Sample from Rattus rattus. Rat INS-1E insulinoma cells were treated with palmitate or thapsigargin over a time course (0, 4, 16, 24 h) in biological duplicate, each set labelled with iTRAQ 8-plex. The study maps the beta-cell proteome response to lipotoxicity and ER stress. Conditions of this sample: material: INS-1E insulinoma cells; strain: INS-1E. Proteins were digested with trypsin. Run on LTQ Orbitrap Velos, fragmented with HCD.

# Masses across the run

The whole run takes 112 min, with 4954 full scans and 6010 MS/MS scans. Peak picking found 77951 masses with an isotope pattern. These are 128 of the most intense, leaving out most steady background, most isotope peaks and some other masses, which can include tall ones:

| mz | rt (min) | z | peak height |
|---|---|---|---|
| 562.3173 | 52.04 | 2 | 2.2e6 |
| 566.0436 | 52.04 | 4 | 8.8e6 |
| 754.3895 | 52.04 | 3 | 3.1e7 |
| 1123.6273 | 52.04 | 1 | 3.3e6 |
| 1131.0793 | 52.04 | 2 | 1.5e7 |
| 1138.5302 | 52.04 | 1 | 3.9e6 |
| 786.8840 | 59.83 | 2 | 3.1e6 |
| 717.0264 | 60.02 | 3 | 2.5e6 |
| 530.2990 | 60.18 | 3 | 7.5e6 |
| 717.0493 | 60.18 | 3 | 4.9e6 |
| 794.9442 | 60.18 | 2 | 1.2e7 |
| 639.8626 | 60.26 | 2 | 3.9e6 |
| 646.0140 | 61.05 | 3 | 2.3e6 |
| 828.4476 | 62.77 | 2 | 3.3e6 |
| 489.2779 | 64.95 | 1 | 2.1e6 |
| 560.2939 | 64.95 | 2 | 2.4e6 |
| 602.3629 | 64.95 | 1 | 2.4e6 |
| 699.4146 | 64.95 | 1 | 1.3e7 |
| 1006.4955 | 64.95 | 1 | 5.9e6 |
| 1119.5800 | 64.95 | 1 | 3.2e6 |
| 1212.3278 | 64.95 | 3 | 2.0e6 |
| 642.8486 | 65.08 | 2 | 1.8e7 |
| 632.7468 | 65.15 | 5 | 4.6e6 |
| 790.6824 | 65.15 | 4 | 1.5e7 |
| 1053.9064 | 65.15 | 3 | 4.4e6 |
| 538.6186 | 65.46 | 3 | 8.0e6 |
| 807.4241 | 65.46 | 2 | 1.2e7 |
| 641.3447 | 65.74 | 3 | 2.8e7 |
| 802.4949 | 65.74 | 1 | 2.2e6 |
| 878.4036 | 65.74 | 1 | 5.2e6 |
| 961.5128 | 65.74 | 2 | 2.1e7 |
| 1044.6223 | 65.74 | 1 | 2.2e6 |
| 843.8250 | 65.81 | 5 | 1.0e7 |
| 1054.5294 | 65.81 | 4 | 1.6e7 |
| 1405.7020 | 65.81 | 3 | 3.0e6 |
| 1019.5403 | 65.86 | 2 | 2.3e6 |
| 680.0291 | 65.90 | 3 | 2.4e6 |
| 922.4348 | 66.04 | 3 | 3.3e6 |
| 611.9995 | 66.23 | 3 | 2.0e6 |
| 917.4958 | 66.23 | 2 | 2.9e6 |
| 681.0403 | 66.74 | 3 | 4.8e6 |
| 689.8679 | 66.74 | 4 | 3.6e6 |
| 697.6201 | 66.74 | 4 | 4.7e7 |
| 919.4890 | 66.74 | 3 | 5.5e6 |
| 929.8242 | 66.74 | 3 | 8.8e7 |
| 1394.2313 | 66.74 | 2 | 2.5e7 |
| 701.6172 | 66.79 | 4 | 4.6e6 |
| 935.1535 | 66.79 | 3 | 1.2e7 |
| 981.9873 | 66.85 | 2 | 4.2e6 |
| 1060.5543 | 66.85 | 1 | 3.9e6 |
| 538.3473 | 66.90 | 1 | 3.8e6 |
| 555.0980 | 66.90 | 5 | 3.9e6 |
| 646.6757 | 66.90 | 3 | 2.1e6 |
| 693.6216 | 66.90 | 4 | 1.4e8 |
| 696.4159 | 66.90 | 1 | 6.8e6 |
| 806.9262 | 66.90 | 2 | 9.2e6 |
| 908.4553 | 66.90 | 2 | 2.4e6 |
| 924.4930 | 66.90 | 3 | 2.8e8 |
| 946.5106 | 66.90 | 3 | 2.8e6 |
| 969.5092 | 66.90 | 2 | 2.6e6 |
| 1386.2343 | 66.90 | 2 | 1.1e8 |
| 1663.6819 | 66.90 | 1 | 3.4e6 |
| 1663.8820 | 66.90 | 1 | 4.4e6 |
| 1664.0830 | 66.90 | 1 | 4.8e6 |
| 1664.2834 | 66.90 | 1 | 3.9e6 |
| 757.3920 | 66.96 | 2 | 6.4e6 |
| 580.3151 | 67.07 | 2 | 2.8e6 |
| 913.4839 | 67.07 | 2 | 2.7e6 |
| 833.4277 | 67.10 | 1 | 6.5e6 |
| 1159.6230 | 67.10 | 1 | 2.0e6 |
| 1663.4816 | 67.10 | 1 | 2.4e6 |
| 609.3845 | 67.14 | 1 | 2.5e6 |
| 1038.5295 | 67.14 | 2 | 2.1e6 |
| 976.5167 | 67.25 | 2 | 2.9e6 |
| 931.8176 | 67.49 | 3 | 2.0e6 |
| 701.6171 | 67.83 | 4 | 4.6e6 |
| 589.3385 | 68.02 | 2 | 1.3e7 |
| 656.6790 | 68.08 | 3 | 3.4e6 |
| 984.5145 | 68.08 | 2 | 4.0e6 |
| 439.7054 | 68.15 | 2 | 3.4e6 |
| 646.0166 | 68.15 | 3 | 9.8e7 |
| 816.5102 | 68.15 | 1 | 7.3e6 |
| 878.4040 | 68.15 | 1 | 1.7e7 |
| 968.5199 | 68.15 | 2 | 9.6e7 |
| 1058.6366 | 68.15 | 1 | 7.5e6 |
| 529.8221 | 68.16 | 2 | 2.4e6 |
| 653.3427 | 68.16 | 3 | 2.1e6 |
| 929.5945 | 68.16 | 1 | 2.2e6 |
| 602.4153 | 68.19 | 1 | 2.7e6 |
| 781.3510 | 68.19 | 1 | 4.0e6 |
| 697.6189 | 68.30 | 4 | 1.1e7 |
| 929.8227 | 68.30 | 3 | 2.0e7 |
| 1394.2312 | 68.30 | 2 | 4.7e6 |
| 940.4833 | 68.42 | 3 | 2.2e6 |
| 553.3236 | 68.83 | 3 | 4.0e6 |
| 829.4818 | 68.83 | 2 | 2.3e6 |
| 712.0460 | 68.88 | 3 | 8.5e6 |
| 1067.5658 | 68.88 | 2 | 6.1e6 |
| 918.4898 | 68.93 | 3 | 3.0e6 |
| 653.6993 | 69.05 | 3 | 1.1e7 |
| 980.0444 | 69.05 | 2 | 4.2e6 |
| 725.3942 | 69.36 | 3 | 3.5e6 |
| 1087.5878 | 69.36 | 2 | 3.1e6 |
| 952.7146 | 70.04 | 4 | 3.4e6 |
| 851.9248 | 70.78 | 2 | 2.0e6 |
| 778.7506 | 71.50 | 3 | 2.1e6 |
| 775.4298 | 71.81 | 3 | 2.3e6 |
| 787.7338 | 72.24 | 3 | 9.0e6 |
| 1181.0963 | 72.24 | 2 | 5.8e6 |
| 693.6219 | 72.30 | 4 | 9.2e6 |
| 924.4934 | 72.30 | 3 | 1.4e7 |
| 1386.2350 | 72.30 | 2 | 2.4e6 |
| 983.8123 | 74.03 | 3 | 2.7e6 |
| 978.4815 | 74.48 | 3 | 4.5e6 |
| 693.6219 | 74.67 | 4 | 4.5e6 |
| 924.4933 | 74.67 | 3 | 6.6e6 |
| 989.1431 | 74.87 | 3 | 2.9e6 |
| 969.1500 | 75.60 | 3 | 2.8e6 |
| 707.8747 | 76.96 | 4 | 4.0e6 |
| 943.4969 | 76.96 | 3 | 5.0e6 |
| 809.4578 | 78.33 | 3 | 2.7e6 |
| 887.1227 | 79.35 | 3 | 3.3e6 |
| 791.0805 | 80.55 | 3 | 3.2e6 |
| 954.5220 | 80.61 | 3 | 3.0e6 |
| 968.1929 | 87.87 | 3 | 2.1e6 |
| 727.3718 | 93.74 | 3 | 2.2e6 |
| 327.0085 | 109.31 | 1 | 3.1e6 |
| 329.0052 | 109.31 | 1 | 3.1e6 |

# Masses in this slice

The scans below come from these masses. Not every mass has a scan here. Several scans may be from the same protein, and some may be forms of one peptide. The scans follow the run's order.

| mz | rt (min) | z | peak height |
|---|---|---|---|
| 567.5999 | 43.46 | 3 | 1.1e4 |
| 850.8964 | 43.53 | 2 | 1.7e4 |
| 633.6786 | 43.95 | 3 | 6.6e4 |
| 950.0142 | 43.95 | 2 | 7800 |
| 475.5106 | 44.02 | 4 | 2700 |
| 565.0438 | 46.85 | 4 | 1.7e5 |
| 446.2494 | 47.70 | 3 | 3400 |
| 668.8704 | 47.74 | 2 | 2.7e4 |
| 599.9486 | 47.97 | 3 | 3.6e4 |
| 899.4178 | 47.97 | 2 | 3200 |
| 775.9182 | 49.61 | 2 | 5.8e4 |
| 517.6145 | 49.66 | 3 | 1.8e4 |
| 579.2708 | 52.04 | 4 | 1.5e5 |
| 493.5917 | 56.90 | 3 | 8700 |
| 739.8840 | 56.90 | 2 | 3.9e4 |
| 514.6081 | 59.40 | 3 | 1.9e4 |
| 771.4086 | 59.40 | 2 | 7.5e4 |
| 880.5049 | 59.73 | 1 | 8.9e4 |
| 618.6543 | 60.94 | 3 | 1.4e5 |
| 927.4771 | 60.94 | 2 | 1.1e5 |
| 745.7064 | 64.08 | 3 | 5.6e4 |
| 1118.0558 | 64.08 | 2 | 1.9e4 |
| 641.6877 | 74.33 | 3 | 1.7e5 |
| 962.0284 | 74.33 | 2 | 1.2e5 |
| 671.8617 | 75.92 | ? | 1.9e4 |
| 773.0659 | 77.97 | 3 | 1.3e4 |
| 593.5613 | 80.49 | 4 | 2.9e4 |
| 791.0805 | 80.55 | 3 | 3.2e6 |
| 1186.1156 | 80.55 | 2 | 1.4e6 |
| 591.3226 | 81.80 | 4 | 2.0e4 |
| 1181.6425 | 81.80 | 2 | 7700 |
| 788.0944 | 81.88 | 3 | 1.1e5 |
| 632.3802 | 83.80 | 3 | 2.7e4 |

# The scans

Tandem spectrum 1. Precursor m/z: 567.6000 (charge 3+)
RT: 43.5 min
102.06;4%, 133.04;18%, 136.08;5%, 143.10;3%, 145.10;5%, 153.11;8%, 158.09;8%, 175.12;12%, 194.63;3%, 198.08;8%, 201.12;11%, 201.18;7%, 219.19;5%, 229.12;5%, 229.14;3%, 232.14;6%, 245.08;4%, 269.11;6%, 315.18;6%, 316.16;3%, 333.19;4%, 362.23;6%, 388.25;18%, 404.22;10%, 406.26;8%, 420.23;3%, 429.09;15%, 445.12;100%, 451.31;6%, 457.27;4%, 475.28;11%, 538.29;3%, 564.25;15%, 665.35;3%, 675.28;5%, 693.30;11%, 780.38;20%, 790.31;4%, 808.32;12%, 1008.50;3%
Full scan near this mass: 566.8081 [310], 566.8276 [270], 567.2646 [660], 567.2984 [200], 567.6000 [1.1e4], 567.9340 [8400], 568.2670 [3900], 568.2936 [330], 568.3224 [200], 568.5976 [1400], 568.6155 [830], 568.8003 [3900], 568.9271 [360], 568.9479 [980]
Peptide call: [+304.2054]-TC[+57.0215]VDIDEC[+57.0215]ATGR (prob. 99%)
Peak annotations: immonium E = 102.06 | immonium C(cam) = 133.04 | y1-17 = 158.09 | y1 = 175.12 | y2 = 232.14 | y3-18 = 315.18 | y3-17 = 316.16 | y3 = 333.19 | y4 = 404.22 | b1 = 406.26 | a2 = 538.29 | y5 = 564.25 | b3 = 665.35 | y6-18 = 675.28 | y6 = 693.30 | b4 = 780.38 | y7-18 = 790.31 | y7 = 808.32 | b6 = 1008.50

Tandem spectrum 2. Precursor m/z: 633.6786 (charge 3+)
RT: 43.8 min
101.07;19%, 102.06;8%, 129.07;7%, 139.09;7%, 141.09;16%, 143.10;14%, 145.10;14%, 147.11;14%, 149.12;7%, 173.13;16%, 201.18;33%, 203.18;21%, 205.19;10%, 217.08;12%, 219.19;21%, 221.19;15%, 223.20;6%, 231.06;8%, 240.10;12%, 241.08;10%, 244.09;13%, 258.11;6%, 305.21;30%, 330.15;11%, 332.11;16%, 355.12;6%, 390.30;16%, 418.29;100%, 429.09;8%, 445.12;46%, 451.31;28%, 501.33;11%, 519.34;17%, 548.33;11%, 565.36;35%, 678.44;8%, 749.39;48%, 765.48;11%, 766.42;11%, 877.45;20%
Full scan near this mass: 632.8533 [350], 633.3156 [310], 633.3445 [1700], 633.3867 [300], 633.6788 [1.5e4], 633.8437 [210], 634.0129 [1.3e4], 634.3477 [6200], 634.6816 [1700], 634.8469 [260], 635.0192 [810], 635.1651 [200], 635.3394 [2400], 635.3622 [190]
Peptide call: [+304.2054]-ITDDQQESLNK[+304.2054] (prob. 99%)
Peak annotations: immonium Q = 101.07 | immonium E = 102.06 | int. TD = 217.08 | int. DD = 231.06 | int. QE-18 = 240.10 | int. DQ = 244.09 | int. QE = 258.11 | intact tag = 305.21 | int. TDD = 332.11 | a1 = 390.30 | b1 = 418.29 | y1 = 451.31 | b2-18 = 501.33 | b2 = 519.34 | y2-17 = 548.33 | y2 = 565.36 | y3 = 678.44 | b4 = 749.39 | y4 = 765.48 | b5 = 877.45

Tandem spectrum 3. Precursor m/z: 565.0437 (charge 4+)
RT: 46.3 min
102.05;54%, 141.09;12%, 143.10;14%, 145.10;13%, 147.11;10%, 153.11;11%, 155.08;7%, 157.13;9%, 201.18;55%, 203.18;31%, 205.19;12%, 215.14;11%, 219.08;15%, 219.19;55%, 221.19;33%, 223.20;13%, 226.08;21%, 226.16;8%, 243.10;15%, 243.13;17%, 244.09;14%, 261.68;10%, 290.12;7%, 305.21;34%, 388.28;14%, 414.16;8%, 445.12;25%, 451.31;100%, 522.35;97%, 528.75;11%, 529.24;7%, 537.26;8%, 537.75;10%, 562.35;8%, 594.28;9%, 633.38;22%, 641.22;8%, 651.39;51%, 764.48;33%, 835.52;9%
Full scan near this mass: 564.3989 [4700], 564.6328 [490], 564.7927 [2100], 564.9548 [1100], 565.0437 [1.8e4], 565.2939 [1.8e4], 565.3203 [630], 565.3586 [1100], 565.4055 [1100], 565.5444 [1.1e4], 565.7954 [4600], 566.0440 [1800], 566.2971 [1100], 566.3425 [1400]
Peptide call: [+42.0106]-AENGDNEK[+304.2054]M[+15.9949]AALEAK[+304.2054] (prob. 99%)
Peak annotations: immonium E = 102.05 | int. LE-28 = 215.14 | int. M[+15.9949]A = 219.08 | int. EN-18 = 226.08 | y1^2 = 226.16 | b2 = 243.10 | int. LE = 243.13 | int. EN = 244.09 | y2^2 = 261.68 | int. M[+15.9949]AA = 290.12 | intact tag = 305.21 | b4 = 414.16 | y1 = 451.31 | y2 = 522.35 | int. EK[+304.2054] = 562.35 | b8-17^2 = 594.28 | y3-18 = 633.38 | y3 = 651.39 | y4 = 764.48 | y5 = 835.52

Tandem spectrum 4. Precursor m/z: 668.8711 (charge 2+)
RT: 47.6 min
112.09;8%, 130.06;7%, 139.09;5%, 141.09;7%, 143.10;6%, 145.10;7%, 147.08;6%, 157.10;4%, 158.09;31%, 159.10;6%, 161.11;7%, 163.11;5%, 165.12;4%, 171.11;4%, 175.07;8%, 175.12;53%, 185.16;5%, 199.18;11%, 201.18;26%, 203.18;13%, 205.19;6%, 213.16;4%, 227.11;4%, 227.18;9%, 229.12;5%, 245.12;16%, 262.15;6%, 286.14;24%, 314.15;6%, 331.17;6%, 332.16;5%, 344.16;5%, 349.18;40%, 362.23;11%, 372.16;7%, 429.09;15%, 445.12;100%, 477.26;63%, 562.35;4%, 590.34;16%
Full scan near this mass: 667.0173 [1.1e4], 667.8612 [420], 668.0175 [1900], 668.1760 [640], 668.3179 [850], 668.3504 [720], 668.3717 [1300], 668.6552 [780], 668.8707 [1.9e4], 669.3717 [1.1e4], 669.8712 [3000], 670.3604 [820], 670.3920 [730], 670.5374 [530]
Peptide call: [+304.2054]-GDLIVADSSR (prob. 99%)
Peak annotations: immonium R-17 = 112.09 | int. SS-28 = 147.08 | y1-17 = 158.09 | int. VA = 171.11 | int. SS = 175.07 | y1 = 175.12 | int. IV-28 = 185.16 | int. LI-28 = 199.18 | int. IV = 213.16 | int. LI = 227.18 | int. DL = 229.12 | y2-17 = 245.12 | y2 = 262.15 | int. VAD = 286.14 | y3-18 = 331.17 | y3-17 = 332.16 | y3 = 349.18 | b1 = 362.23 | b2 = 477.26 | a3 = 562.35 | b3 = 590.34

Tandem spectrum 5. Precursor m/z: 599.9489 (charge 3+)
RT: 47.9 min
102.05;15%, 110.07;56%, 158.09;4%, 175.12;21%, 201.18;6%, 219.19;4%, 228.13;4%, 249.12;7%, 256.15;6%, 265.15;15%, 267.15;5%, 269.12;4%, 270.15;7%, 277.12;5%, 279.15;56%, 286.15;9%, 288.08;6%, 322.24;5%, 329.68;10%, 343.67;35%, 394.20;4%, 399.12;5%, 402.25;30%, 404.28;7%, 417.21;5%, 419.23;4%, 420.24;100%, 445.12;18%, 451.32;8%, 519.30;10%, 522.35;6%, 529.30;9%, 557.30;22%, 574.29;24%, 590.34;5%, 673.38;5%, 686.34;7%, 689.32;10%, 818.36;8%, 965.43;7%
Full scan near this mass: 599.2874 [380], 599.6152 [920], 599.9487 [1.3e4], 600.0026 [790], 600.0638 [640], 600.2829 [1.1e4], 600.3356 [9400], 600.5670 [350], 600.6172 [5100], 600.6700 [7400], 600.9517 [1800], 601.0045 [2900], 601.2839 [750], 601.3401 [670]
Peptide call: [+304.2054]-DHEFFEDGDVQR (prob. 99%)
Peak annotations: immonium E = 102.05 | immonium H = 110.07 | y1-17 = 158.09 | y1 = 175.12 | int. VQ = 228.13 | int. EF-28 = 249.12 | b2-18^2 = 270.15 | int. EF = 277.12 | b2^2 = 279.15 | y2-17 = 286.15 | int. DGD = 288.08 | b3^2 = 343.67 | y3 = 402.25 | b4^2 = 417.21 | b1 = 420.24 | a2 = 529.30 | b2 = 557.30 | y5 = 574.29 | b3 = 686.34 | y6 = 689.32 | y7 = 818.36 | y8 = 965.43

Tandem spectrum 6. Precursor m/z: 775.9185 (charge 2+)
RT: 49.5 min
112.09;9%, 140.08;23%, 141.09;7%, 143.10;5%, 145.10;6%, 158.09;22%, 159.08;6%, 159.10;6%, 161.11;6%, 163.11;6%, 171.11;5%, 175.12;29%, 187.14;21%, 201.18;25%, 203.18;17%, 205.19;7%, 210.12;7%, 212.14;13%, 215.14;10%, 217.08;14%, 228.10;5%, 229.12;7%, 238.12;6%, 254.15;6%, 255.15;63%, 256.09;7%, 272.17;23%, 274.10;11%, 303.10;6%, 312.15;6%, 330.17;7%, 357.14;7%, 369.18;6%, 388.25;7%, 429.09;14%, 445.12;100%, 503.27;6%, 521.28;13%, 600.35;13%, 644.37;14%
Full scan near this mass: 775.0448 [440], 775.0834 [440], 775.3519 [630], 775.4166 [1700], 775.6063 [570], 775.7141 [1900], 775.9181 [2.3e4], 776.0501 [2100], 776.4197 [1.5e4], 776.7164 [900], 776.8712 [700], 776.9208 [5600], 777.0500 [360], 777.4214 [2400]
Peptide call: [+304.2054]-TDGTLDTLGTPR (prob. 90%)
Peak annotations: immonium R-17 = 112.09 | y1-17 = 158.09 | y1 = 175.12 | y2-17 = 255.15 | int. DGT-18 = 256.09 | y2 = 272.17 | int. DGT = 274.10 | int. TLD-18 = 312.15 | int. TLD = 330.17 | b2-18 = 503.27 | b2 = 521.28 | y6 = 644.37

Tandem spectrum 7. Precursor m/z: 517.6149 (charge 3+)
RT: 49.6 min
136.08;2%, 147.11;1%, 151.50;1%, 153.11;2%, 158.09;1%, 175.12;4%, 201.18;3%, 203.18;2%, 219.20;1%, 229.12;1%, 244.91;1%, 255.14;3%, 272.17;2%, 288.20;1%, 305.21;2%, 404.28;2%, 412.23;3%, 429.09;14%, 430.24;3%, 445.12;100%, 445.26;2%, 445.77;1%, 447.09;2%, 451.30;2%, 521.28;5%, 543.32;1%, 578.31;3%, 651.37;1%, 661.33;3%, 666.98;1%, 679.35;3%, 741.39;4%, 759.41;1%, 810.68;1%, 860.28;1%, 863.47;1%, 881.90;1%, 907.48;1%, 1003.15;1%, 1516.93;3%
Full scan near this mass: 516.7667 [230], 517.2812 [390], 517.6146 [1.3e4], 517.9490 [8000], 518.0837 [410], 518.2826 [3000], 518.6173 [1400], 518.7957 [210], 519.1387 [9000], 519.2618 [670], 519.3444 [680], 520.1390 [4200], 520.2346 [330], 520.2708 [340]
Same neutral mass as scan 6, at another charge and at about the same time. Recurring here: scan 6's b2, y1 and y2.
Peptide call: [+304.2054]-TDGTLDTLGTPR (prob. 99%)
Peak annotations: y1-17 = 158.09 | y1 = 175.12 | y2-17 = 255.14 | y2 = 272.17 | intact tag = 305.21 | y4-18 = 412.23 | y4 = 430.24 | b2 = 521.28 | y5 = 543.32 | b3 = 578.31 | a4 = 651.37 | b4-18 = 661.33 | b4 = 679.35 | y7-18 = 741.39 | y7 = 759.41 | b6 = 907.48

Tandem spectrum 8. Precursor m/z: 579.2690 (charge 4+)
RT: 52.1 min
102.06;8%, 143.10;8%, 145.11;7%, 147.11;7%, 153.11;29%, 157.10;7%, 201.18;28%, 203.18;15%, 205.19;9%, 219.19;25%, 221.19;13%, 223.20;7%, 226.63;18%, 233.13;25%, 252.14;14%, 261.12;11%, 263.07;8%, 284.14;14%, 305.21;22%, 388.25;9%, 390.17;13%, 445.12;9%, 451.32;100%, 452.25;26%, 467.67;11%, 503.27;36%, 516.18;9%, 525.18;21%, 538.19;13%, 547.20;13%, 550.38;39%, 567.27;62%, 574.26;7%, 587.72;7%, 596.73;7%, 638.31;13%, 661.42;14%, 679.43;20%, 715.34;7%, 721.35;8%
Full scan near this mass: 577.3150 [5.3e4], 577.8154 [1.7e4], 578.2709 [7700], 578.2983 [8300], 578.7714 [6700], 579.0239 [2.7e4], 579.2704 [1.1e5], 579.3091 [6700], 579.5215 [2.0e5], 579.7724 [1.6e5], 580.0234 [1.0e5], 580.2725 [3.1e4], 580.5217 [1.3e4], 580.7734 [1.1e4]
Peptide call: unknown

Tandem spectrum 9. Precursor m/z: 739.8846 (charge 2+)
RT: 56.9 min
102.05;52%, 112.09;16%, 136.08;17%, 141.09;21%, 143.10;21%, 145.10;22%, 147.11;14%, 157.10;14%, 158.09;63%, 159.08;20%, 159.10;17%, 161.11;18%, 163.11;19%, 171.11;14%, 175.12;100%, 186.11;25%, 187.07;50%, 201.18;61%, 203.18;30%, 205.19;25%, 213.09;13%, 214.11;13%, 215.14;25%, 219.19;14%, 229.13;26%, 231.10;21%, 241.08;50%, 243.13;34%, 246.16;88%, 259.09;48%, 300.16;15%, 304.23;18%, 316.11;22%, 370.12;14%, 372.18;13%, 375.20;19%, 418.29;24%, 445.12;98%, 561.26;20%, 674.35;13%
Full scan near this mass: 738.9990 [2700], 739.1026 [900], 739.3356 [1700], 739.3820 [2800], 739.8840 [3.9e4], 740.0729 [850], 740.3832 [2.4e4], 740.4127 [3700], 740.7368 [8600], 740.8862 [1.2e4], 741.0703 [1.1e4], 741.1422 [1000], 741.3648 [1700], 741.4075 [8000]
Peptide call: [+304.2054]-IEEELGEEAR (prob. 99%)
Peak annotations: immonium E = 102.05 | immonium R-17 = 112.09 | y1-17 = 158.09 | y1 = 175.12 | y2-17 = 229.13 | y2 = 246.16 | int. ELG = 300.16 | int. GEE = 316.11 | int. EEL = 372.18 | y3 = 375.20 | b1 = 418.29 | y5 = 561.26 | y6 = 674.35

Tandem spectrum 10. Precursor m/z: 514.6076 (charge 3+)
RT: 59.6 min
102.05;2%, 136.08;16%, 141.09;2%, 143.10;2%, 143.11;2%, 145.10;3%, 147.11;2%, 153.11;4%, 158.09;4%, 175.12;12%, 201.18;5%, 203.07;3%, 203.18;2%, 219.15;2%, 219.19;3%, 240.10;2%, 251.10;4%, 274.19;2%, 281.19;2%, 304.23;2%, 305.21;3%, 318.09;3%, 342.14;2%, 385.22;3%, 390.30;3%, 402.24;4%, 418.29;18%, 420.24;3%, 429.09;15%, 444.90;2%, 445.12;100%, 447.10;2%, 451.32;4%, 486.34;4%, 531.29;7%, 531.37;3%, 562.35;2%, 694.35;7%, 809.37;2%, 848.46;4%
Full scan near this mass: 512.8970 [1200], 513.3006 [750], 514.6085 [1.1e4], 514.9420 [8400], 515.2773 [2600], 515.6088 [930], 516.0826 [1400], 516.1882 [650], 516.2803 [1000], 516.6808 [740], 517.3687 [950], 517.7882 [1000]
Peptide call: [+304.2054]-LLSDDYEQVR (prob. 99%)
Peak annotations: immonium E = 102.05 | immonium Y = 136.08 | y1-17 = 158.09 | y1 = 175.12 | y2 = 274.19 | intact tag = 305.21 | int. SDD = 318.09 | y3-17 = 385.22 | a1 = 390.30 | y3 = 402.24 | b1 = 418.29 | y4 = 531.29 | b2 = 531.37 | y5 = 694.35 | y6 = 809.37 | b5 = 848.46

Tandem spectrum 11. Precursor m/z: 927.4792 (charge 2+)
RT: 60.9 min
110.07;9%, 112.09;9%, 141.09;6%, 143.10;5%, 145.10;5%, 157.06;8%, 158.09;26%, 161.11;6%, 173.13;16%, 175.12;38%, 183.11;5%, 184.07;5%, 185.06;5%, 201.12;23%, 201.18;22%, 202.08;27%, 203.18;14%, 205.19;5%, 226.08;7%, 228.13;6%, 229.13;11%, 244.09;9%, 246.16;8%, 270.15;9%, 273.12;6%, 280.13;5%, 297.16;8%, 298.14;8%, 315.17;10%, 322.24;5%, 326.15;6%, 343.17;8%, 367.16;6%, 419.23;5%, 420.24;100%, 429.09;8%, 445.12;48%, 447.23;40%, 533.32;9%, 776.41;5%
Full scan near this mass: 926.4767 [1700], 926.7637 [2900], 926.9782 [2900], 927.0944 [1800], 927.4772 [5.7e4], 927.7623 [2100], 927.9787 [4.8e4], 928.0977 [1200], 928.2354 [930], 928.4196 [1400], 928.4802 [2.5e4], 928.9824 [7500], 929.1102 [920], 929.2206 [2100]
Peptide call: [+304.2054]-DISSSLNSLADSNAR (prob. 90%)
Peak annotations: immonium R-17 = 112.09 | y1-17 = 158.09 | int. IS-28 = 173.13 | y1 = 175.12 | int. IS-18 = 183.11 | int. NS-18 = 184.07 | int. IS = 201.12 | int. NS = 202.08 | int. LN = 228.13 | y2-17 = 229.13 | y2 = 246.16 | int. SNA = 273.12 | int. SLN-18 = 297.16 | int. SLN = 315.17 | y3-17 = 343.17 | b1 = 420.24 | y4 = 447.23 | b2 = 533.32 | b5-18 = 776.41

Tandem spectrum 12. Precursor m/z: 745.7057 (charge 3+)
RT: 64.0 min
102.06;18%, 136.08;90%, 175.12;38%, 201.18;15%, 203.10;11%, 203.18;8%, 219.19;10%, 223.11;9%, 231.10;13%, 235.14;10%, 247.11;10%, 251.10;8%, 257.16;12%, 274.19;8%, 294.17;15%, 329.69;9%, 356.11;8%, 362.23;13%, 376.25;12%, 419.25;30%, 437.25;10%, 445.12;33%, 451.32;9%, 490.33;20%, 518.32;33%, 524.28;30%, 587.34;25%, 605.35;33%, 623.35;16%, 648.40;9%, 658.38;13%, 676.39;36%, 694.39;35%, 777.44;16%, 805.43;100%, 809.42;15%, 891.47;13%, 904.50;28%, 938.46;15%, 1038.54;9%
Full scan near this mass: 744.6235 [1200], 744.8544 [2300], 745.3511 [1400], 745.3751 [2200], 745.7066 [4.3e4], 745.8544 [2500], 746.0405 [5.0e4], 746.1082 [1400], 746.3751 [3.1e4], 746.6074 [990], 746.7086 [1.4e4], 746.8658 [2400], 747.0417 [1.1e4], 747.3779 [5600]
Peptide call: [+304.2054]-GGVSAEVYTEEDAVSYVR (prob. 99%)
Peak annotations: immonium E = 102.06 | immonium Y = 136.08 | y1 = 175.12 | int. TE-28 = 203.10 | int. SY-28 = 223.11 | int. TE = 231.10 | int. SY = 251.10 | y2-17 = 257.16 | y2 = 274.19 | b1 = 362.23 | b2 = 419.25 | y3 = 437.25 | a3 = 490.33 | b3 = 518.32 | y4 = 524.28 | b4-18 = 587.34 | b4 = 605.35 | y5 = 623.35 | a5 = 648.40 | b5-18 = 658.38 | b5 = 676.39 | y6 = 694.39 | a6 = 777.44 | b6 = 805.43 | y7 = 809.42 | b7 = 904.50 | y8 = 938.46

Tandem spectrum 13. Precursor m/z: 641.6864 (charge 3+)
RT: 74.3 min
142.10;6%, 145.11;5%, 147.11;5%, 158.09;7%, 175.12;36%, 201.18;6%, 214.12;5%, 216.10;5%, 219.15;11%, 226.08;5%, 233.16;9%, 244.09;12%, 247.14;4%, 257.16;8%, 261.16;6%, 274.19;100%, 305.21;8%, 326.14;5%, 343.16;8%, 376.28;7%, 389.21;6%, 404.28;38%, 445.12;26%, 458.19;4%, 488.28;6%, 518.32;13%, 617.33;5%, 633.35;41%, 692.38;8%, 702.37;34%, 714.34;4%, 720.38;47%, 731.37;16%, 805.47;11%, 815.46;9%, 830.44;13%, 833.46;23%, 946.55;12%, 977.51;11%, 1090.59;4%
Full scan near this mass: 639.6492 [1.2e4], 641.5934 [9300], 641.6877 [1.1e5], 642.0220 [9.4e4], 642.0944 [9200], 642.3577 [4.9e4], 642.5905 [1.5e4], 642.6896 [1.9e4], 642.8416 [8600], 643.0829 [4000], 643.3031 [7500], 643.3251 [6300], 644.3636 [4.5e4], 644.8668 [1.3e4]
Peptide call: [+304.2054]-VNDSILFVNEVDVR (prob. 99%)
Peak annotations: y1-17 = 158.09 | y1 = 175.12 | int. VN = 214.12 | int. NE-28 = 216.10 | int. FV-28 = 219.15 | int. NE-18 = 226.08 | int. LF-28 = 233.16 | int. NE = 244.09 | int. FV = 247.14 | y2-17 = 257.16 | int. LF = 261.16 | y2 = 274.19 | intact tag = 305.21 | int. VNE = 343.16 | a1 = 376.28 | y3 = 389.21 | b1 = 404.28 | int. NEVD = 458.19 | y4 = 488.28 | b2 = 518.32 | y5 = 617.33 | b3 = 633.35 | a4 = 692.38 | b4-18 = 702.37 | y6-17 = 714.34 | b4 = 720.38 | y6 = 731.37 | a5 = 805.47 | b5-18 = 815.46 | y7 = 830.44 | b5 = 833.46 | b6 = 946.55 | y8 = 977.51 | y9 = 1090.59

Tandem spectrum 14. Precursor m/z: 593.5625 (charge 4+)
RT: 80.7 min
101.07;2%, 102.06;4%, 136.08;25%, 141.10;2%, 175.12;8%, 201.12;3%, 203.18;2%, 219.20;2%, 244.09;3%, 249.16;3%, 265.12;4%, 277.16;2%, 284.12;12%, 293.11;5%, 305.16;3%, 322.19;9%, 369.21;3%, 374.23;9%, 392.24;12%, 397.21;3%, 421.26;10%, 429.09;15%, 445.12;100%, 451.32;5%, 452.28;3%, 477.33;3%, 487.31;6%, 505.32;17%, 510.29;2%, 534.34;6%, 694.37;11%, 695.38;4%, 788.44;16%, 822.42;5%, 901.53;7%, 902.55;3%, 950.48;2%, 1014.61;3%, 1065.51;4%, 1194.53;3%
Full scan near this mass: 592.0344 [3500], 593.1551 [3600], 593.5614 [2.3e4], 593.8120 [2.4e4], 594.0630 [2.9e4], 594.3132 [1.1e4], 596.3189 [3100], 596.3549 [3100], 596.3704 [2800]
Peptide call: [+304.2054]-SLPADILYEDQQC[+57.0215]LVFR (prob. 99%)
Peak annotations: immonium Q = 101.07 | immonium E = 102.06 | immonium Y = 136.08 | y1 = 175.12 | int. DQ = 244.09 | int. LY-28 = 249.16 | int. YE-28 = 265.12 | int. LY = 277.16 | int. PAD = 284.12 | int. YE = 293.11 | y2-17 = 305.16 | y2 = 322.19 | b1 = 392.24 | int. LPAD = 397.21 | y3 = 421.26 | a2 = 477.33 | b2-18 = 487.31 | b2 = 505.32 | int. PADIL = 510.29 | y4 = 534.34 | y5 = 694.37 | y5 iso1 = 695.38 | b5 = 788.44 | y6 = 822.42 | b6 = 901.53 | y7 = 950.48 | b7 = 1014.61 | y8 = 1065.51

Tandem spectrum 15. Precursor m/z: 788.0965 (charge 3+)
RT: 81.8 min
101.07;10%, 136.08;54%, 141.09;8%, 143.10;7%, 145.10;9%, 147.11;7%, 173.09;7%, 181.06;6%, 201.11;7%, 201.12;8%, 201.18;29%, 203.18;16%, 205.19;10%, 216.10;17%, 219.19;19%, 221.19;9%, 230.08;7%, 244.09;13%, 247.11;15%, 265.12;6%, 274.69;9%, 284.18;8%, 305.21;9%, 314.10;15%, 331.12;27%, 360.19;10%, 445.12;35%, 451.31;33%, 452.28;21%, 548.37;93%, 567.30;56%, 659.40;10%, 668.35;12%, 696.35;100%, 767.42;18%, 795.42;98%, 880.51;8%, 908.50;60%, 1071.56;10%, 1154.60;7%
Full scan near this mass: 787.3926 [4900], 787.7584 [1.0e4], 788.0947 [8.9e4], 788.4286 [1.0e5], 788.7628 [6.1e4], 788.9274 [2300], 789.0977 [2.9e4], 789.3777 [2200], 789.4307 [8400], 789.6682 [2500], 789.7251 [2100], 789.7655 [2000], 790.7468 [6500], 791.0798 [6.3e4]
Peptide call: [+304.2054]-FDEVLYTASQDLQPK[+304.2054] (prob. 99%)
Peak annotations: immonium Q = 101.07 | immonium Y = 136.08 | int. TA = 173.09 | int. SQ = 216.10 | int. QD = 244.09 | int. YT-18 = 247.11 | int. YT = 265.12 | y2^2 = 274.69 | intact tag = 305.21 | int. SQD = 331.12 | y1 = 451.31 | b1 = 452.28 | y2 = 548.37 | b2 = 567.30 | y3-17 = 659.40 | a3 = 668.35 | b3 = 696.35 | a4 = 767.42 | b4 = 795.42 | a5 = 880.51 | b5 = 908.50 | b6 = 1071.56 | b7-18 = 1154.60

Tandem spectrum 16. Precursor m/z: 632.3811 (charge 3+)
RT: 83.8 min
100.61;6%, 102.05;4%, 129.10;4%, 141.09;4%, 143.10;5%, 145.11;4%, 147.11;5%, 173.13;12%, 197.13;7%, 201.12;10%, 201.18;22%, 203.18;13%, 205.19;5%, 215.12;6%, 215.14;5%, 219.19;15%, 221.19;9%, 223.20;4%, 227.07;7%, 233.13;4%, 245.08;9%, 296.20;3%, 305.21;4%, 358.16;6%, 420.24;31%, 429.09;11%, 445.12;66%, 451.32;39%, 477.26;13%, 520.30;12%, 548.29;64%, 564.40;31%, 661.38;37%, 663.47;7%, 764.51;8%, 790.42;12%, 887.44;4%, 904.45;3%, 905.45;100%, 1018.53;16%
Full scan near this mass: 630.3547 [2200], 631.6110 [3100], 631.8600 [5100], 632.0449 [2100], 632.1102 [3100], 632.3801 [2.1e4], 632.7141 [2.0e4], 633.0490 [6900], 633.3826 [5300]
Peptide call: [+304.2054]-DGAIEDIITVLK[+304.2054] (prob. 99%)
Peak annotations: immonium E = 102.05 | int. TV-28 = 173.13 | int. IT-18 = 197.13 | int. TV = 201.12 | int. IT = 215.14 | int. ED-18 = 227.07 | int. ED = 245.08 | intact tag = 305.21 | int. IED = 358.16 | b1 = 420.24 | y1 = 451.32 | b2 = 477.26 | a3 = 520.30 | b3 = 548.29 | y2 = 564.40 | b4 = 661.38 | y3 = 663.47 | y4 = 764.51 | b5 = 790.42 | b6-18 = 887.44 | b6 = 905.45 | b7 = 1018.53

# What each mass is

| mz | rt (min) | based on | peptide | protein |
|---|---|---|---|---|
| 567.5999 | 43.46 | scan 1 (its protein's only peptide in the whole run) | [+304.2054]-TC[+57.0215]VDIDEC[+57.0215]ATGR | Npnt (rests on one peptide) |
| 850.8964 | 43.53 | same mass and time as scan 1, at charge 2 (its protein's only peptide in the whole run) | [+304.2054]-TC[+57.0215]VDIDEC[+57.0215]ATGR | Npnt (rests on one peptide) |
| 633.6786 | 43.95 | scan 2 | [+304.2054]-ITDDQQESLNK[+304.2054] | Ssb |
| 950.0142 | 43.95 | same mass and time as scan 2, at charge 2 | [+304.2054]-ITDDQQESLNK[+304.2054] | Ssb |
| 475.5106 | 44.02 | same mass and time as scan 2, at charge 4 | [+304.2054]-ITDDQQESLNK[+304.2054] | Ssb |
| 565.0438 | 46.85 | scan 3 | [+42.0106]-AENGDNEK[+304.2054]M[+15.9949]AALEAK[+304.2054] | Ssb |
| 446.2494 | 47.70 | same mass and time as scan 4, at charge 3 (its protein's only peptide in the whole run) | [+304.2054]-GDLIVADSSR | Trim32 (rests on one peptide) |
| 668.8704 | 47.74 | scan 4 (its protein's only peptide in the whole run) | [+304.2054]-GDLIVADSSR | Trim32 (rests on one peptide) |
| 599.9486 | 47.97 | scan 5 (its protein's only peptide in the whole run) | [+304.2054]-DHEFFEDGDVQR | Zfp511 (rests on one peptide) |
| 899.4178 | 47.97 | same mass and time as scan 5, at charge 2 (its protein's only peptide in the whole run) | [+304.2054]-DHEFFEDGDVQR | Zfp511 (rests on one peptide) |
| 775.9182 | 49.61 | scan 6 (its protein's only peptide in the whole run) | [+304.2054]-TDGTLDTLGTPR | Aftph (rests on one peptide) |
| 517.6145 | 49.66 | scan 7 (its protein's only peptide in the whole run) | [+304.2054]-TDGTLDTLGTPR | Aftph (rests on one peptide) |
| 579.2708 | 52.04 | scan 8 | unassigned | - |
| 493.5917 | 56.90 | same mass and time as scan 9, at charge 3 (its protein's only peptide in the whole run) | [+304.2054]-IEEELGEEAR | Eno2 (rests on one peptide) |
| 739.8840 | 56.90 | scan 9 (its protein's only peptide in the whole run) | [+304.2054]-IEEELGEEAR | Eno2 (rests on one peptide) |
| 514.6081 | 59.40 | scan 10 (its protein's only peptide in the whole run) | [+304.2054]-LLSDDYEQVR | Ints4 (rests on one peptide) |
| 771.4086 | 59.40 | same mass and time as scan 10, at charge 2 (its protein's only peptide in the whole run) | [+304.2054]-LLSDDYEQVR | Ints4 (rests on one peptide) |
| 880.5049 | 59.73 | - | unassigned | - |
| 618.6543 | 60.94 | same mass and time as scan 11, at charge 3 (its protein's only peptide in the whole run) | [+304.2054]-DISSSLNSLADSNAR | Mta2 (rests on one peptide) |
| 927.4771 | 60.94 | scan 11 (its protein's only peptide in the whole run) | [+304.2054]-DISSSLNSLADSNAR | Mta2 (rests on one peptide) |
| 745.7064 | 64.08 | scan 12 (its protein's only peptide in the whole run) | [+304.2054]-GGVSAEVYTEEDAVSYVR | Prkar1b (rests on one peptide) |
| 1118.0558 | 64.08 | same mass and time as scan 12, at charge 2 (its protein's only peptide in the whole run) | [+304.2054]-GGVSAEVYTEEDAVSYVR | Prkar1b (rests on one peptide) |
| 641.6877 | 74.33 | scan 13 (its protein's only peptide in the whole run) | [+304.2054]-VNDSILFVNEVDVR | Dlg4 (rests on one peptide) |
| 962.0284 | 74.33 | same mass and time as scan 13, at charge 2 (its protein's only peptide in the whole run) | [+304.2054]-VNDSILFVNEVDVR | Dlg4 (rests on one peptide) |
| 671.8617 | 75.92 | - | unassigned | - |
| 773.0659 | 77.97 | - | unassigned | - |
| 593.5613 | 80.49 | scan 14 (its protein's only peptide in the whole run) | [+304.2054]-SLPADILYEDQQC[+57.0215]LVFR | Hint2 (rests on one peptide) |
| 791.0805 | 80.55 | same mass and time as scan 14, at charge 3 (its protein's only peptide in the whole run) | [+304.2054]-SLPADILYEDQQC[+57.0215]LVFR | Hint2 (rests on one peptide) |
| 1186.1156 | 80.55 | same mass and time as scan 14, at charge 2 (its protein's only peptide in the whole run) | [+304.2054]-SLPADILYEDQQC[+57.0215]LVFR | Hint2 (rests on one peptide) |
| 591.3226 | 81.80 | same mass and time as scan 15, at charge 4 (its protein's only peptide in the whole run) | [+304.2054]-FDEVLYTASQDLQPK[+304.2054] | Rars2 (rests on one peptide) |
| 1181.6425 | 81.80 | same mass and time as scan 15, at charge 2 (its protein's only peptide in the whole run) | [+304.2054]-FDEVLYTASQDLQPK[+304.2054] | Rars2 (rests on one peptide) |
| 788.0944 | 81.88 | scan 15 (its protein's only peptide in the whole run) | [+304.2054]-FDEVLYTASQDLQPK[+304.2054] | Rars2 (rests on one peptide) |
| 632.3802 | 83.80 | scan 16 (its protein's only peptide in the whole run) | [+304.2054]-DGAIEDIITVLK[+304.2054] | Fmnl3 (rests on one peptide) |

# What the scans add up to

- Scans 2 and 3: 2 peptides of Lupus La protein homolog (Ssb, P38656, Rattus norvegicus). These scans cover residues 2-16 and 317-327 of its 415 residues.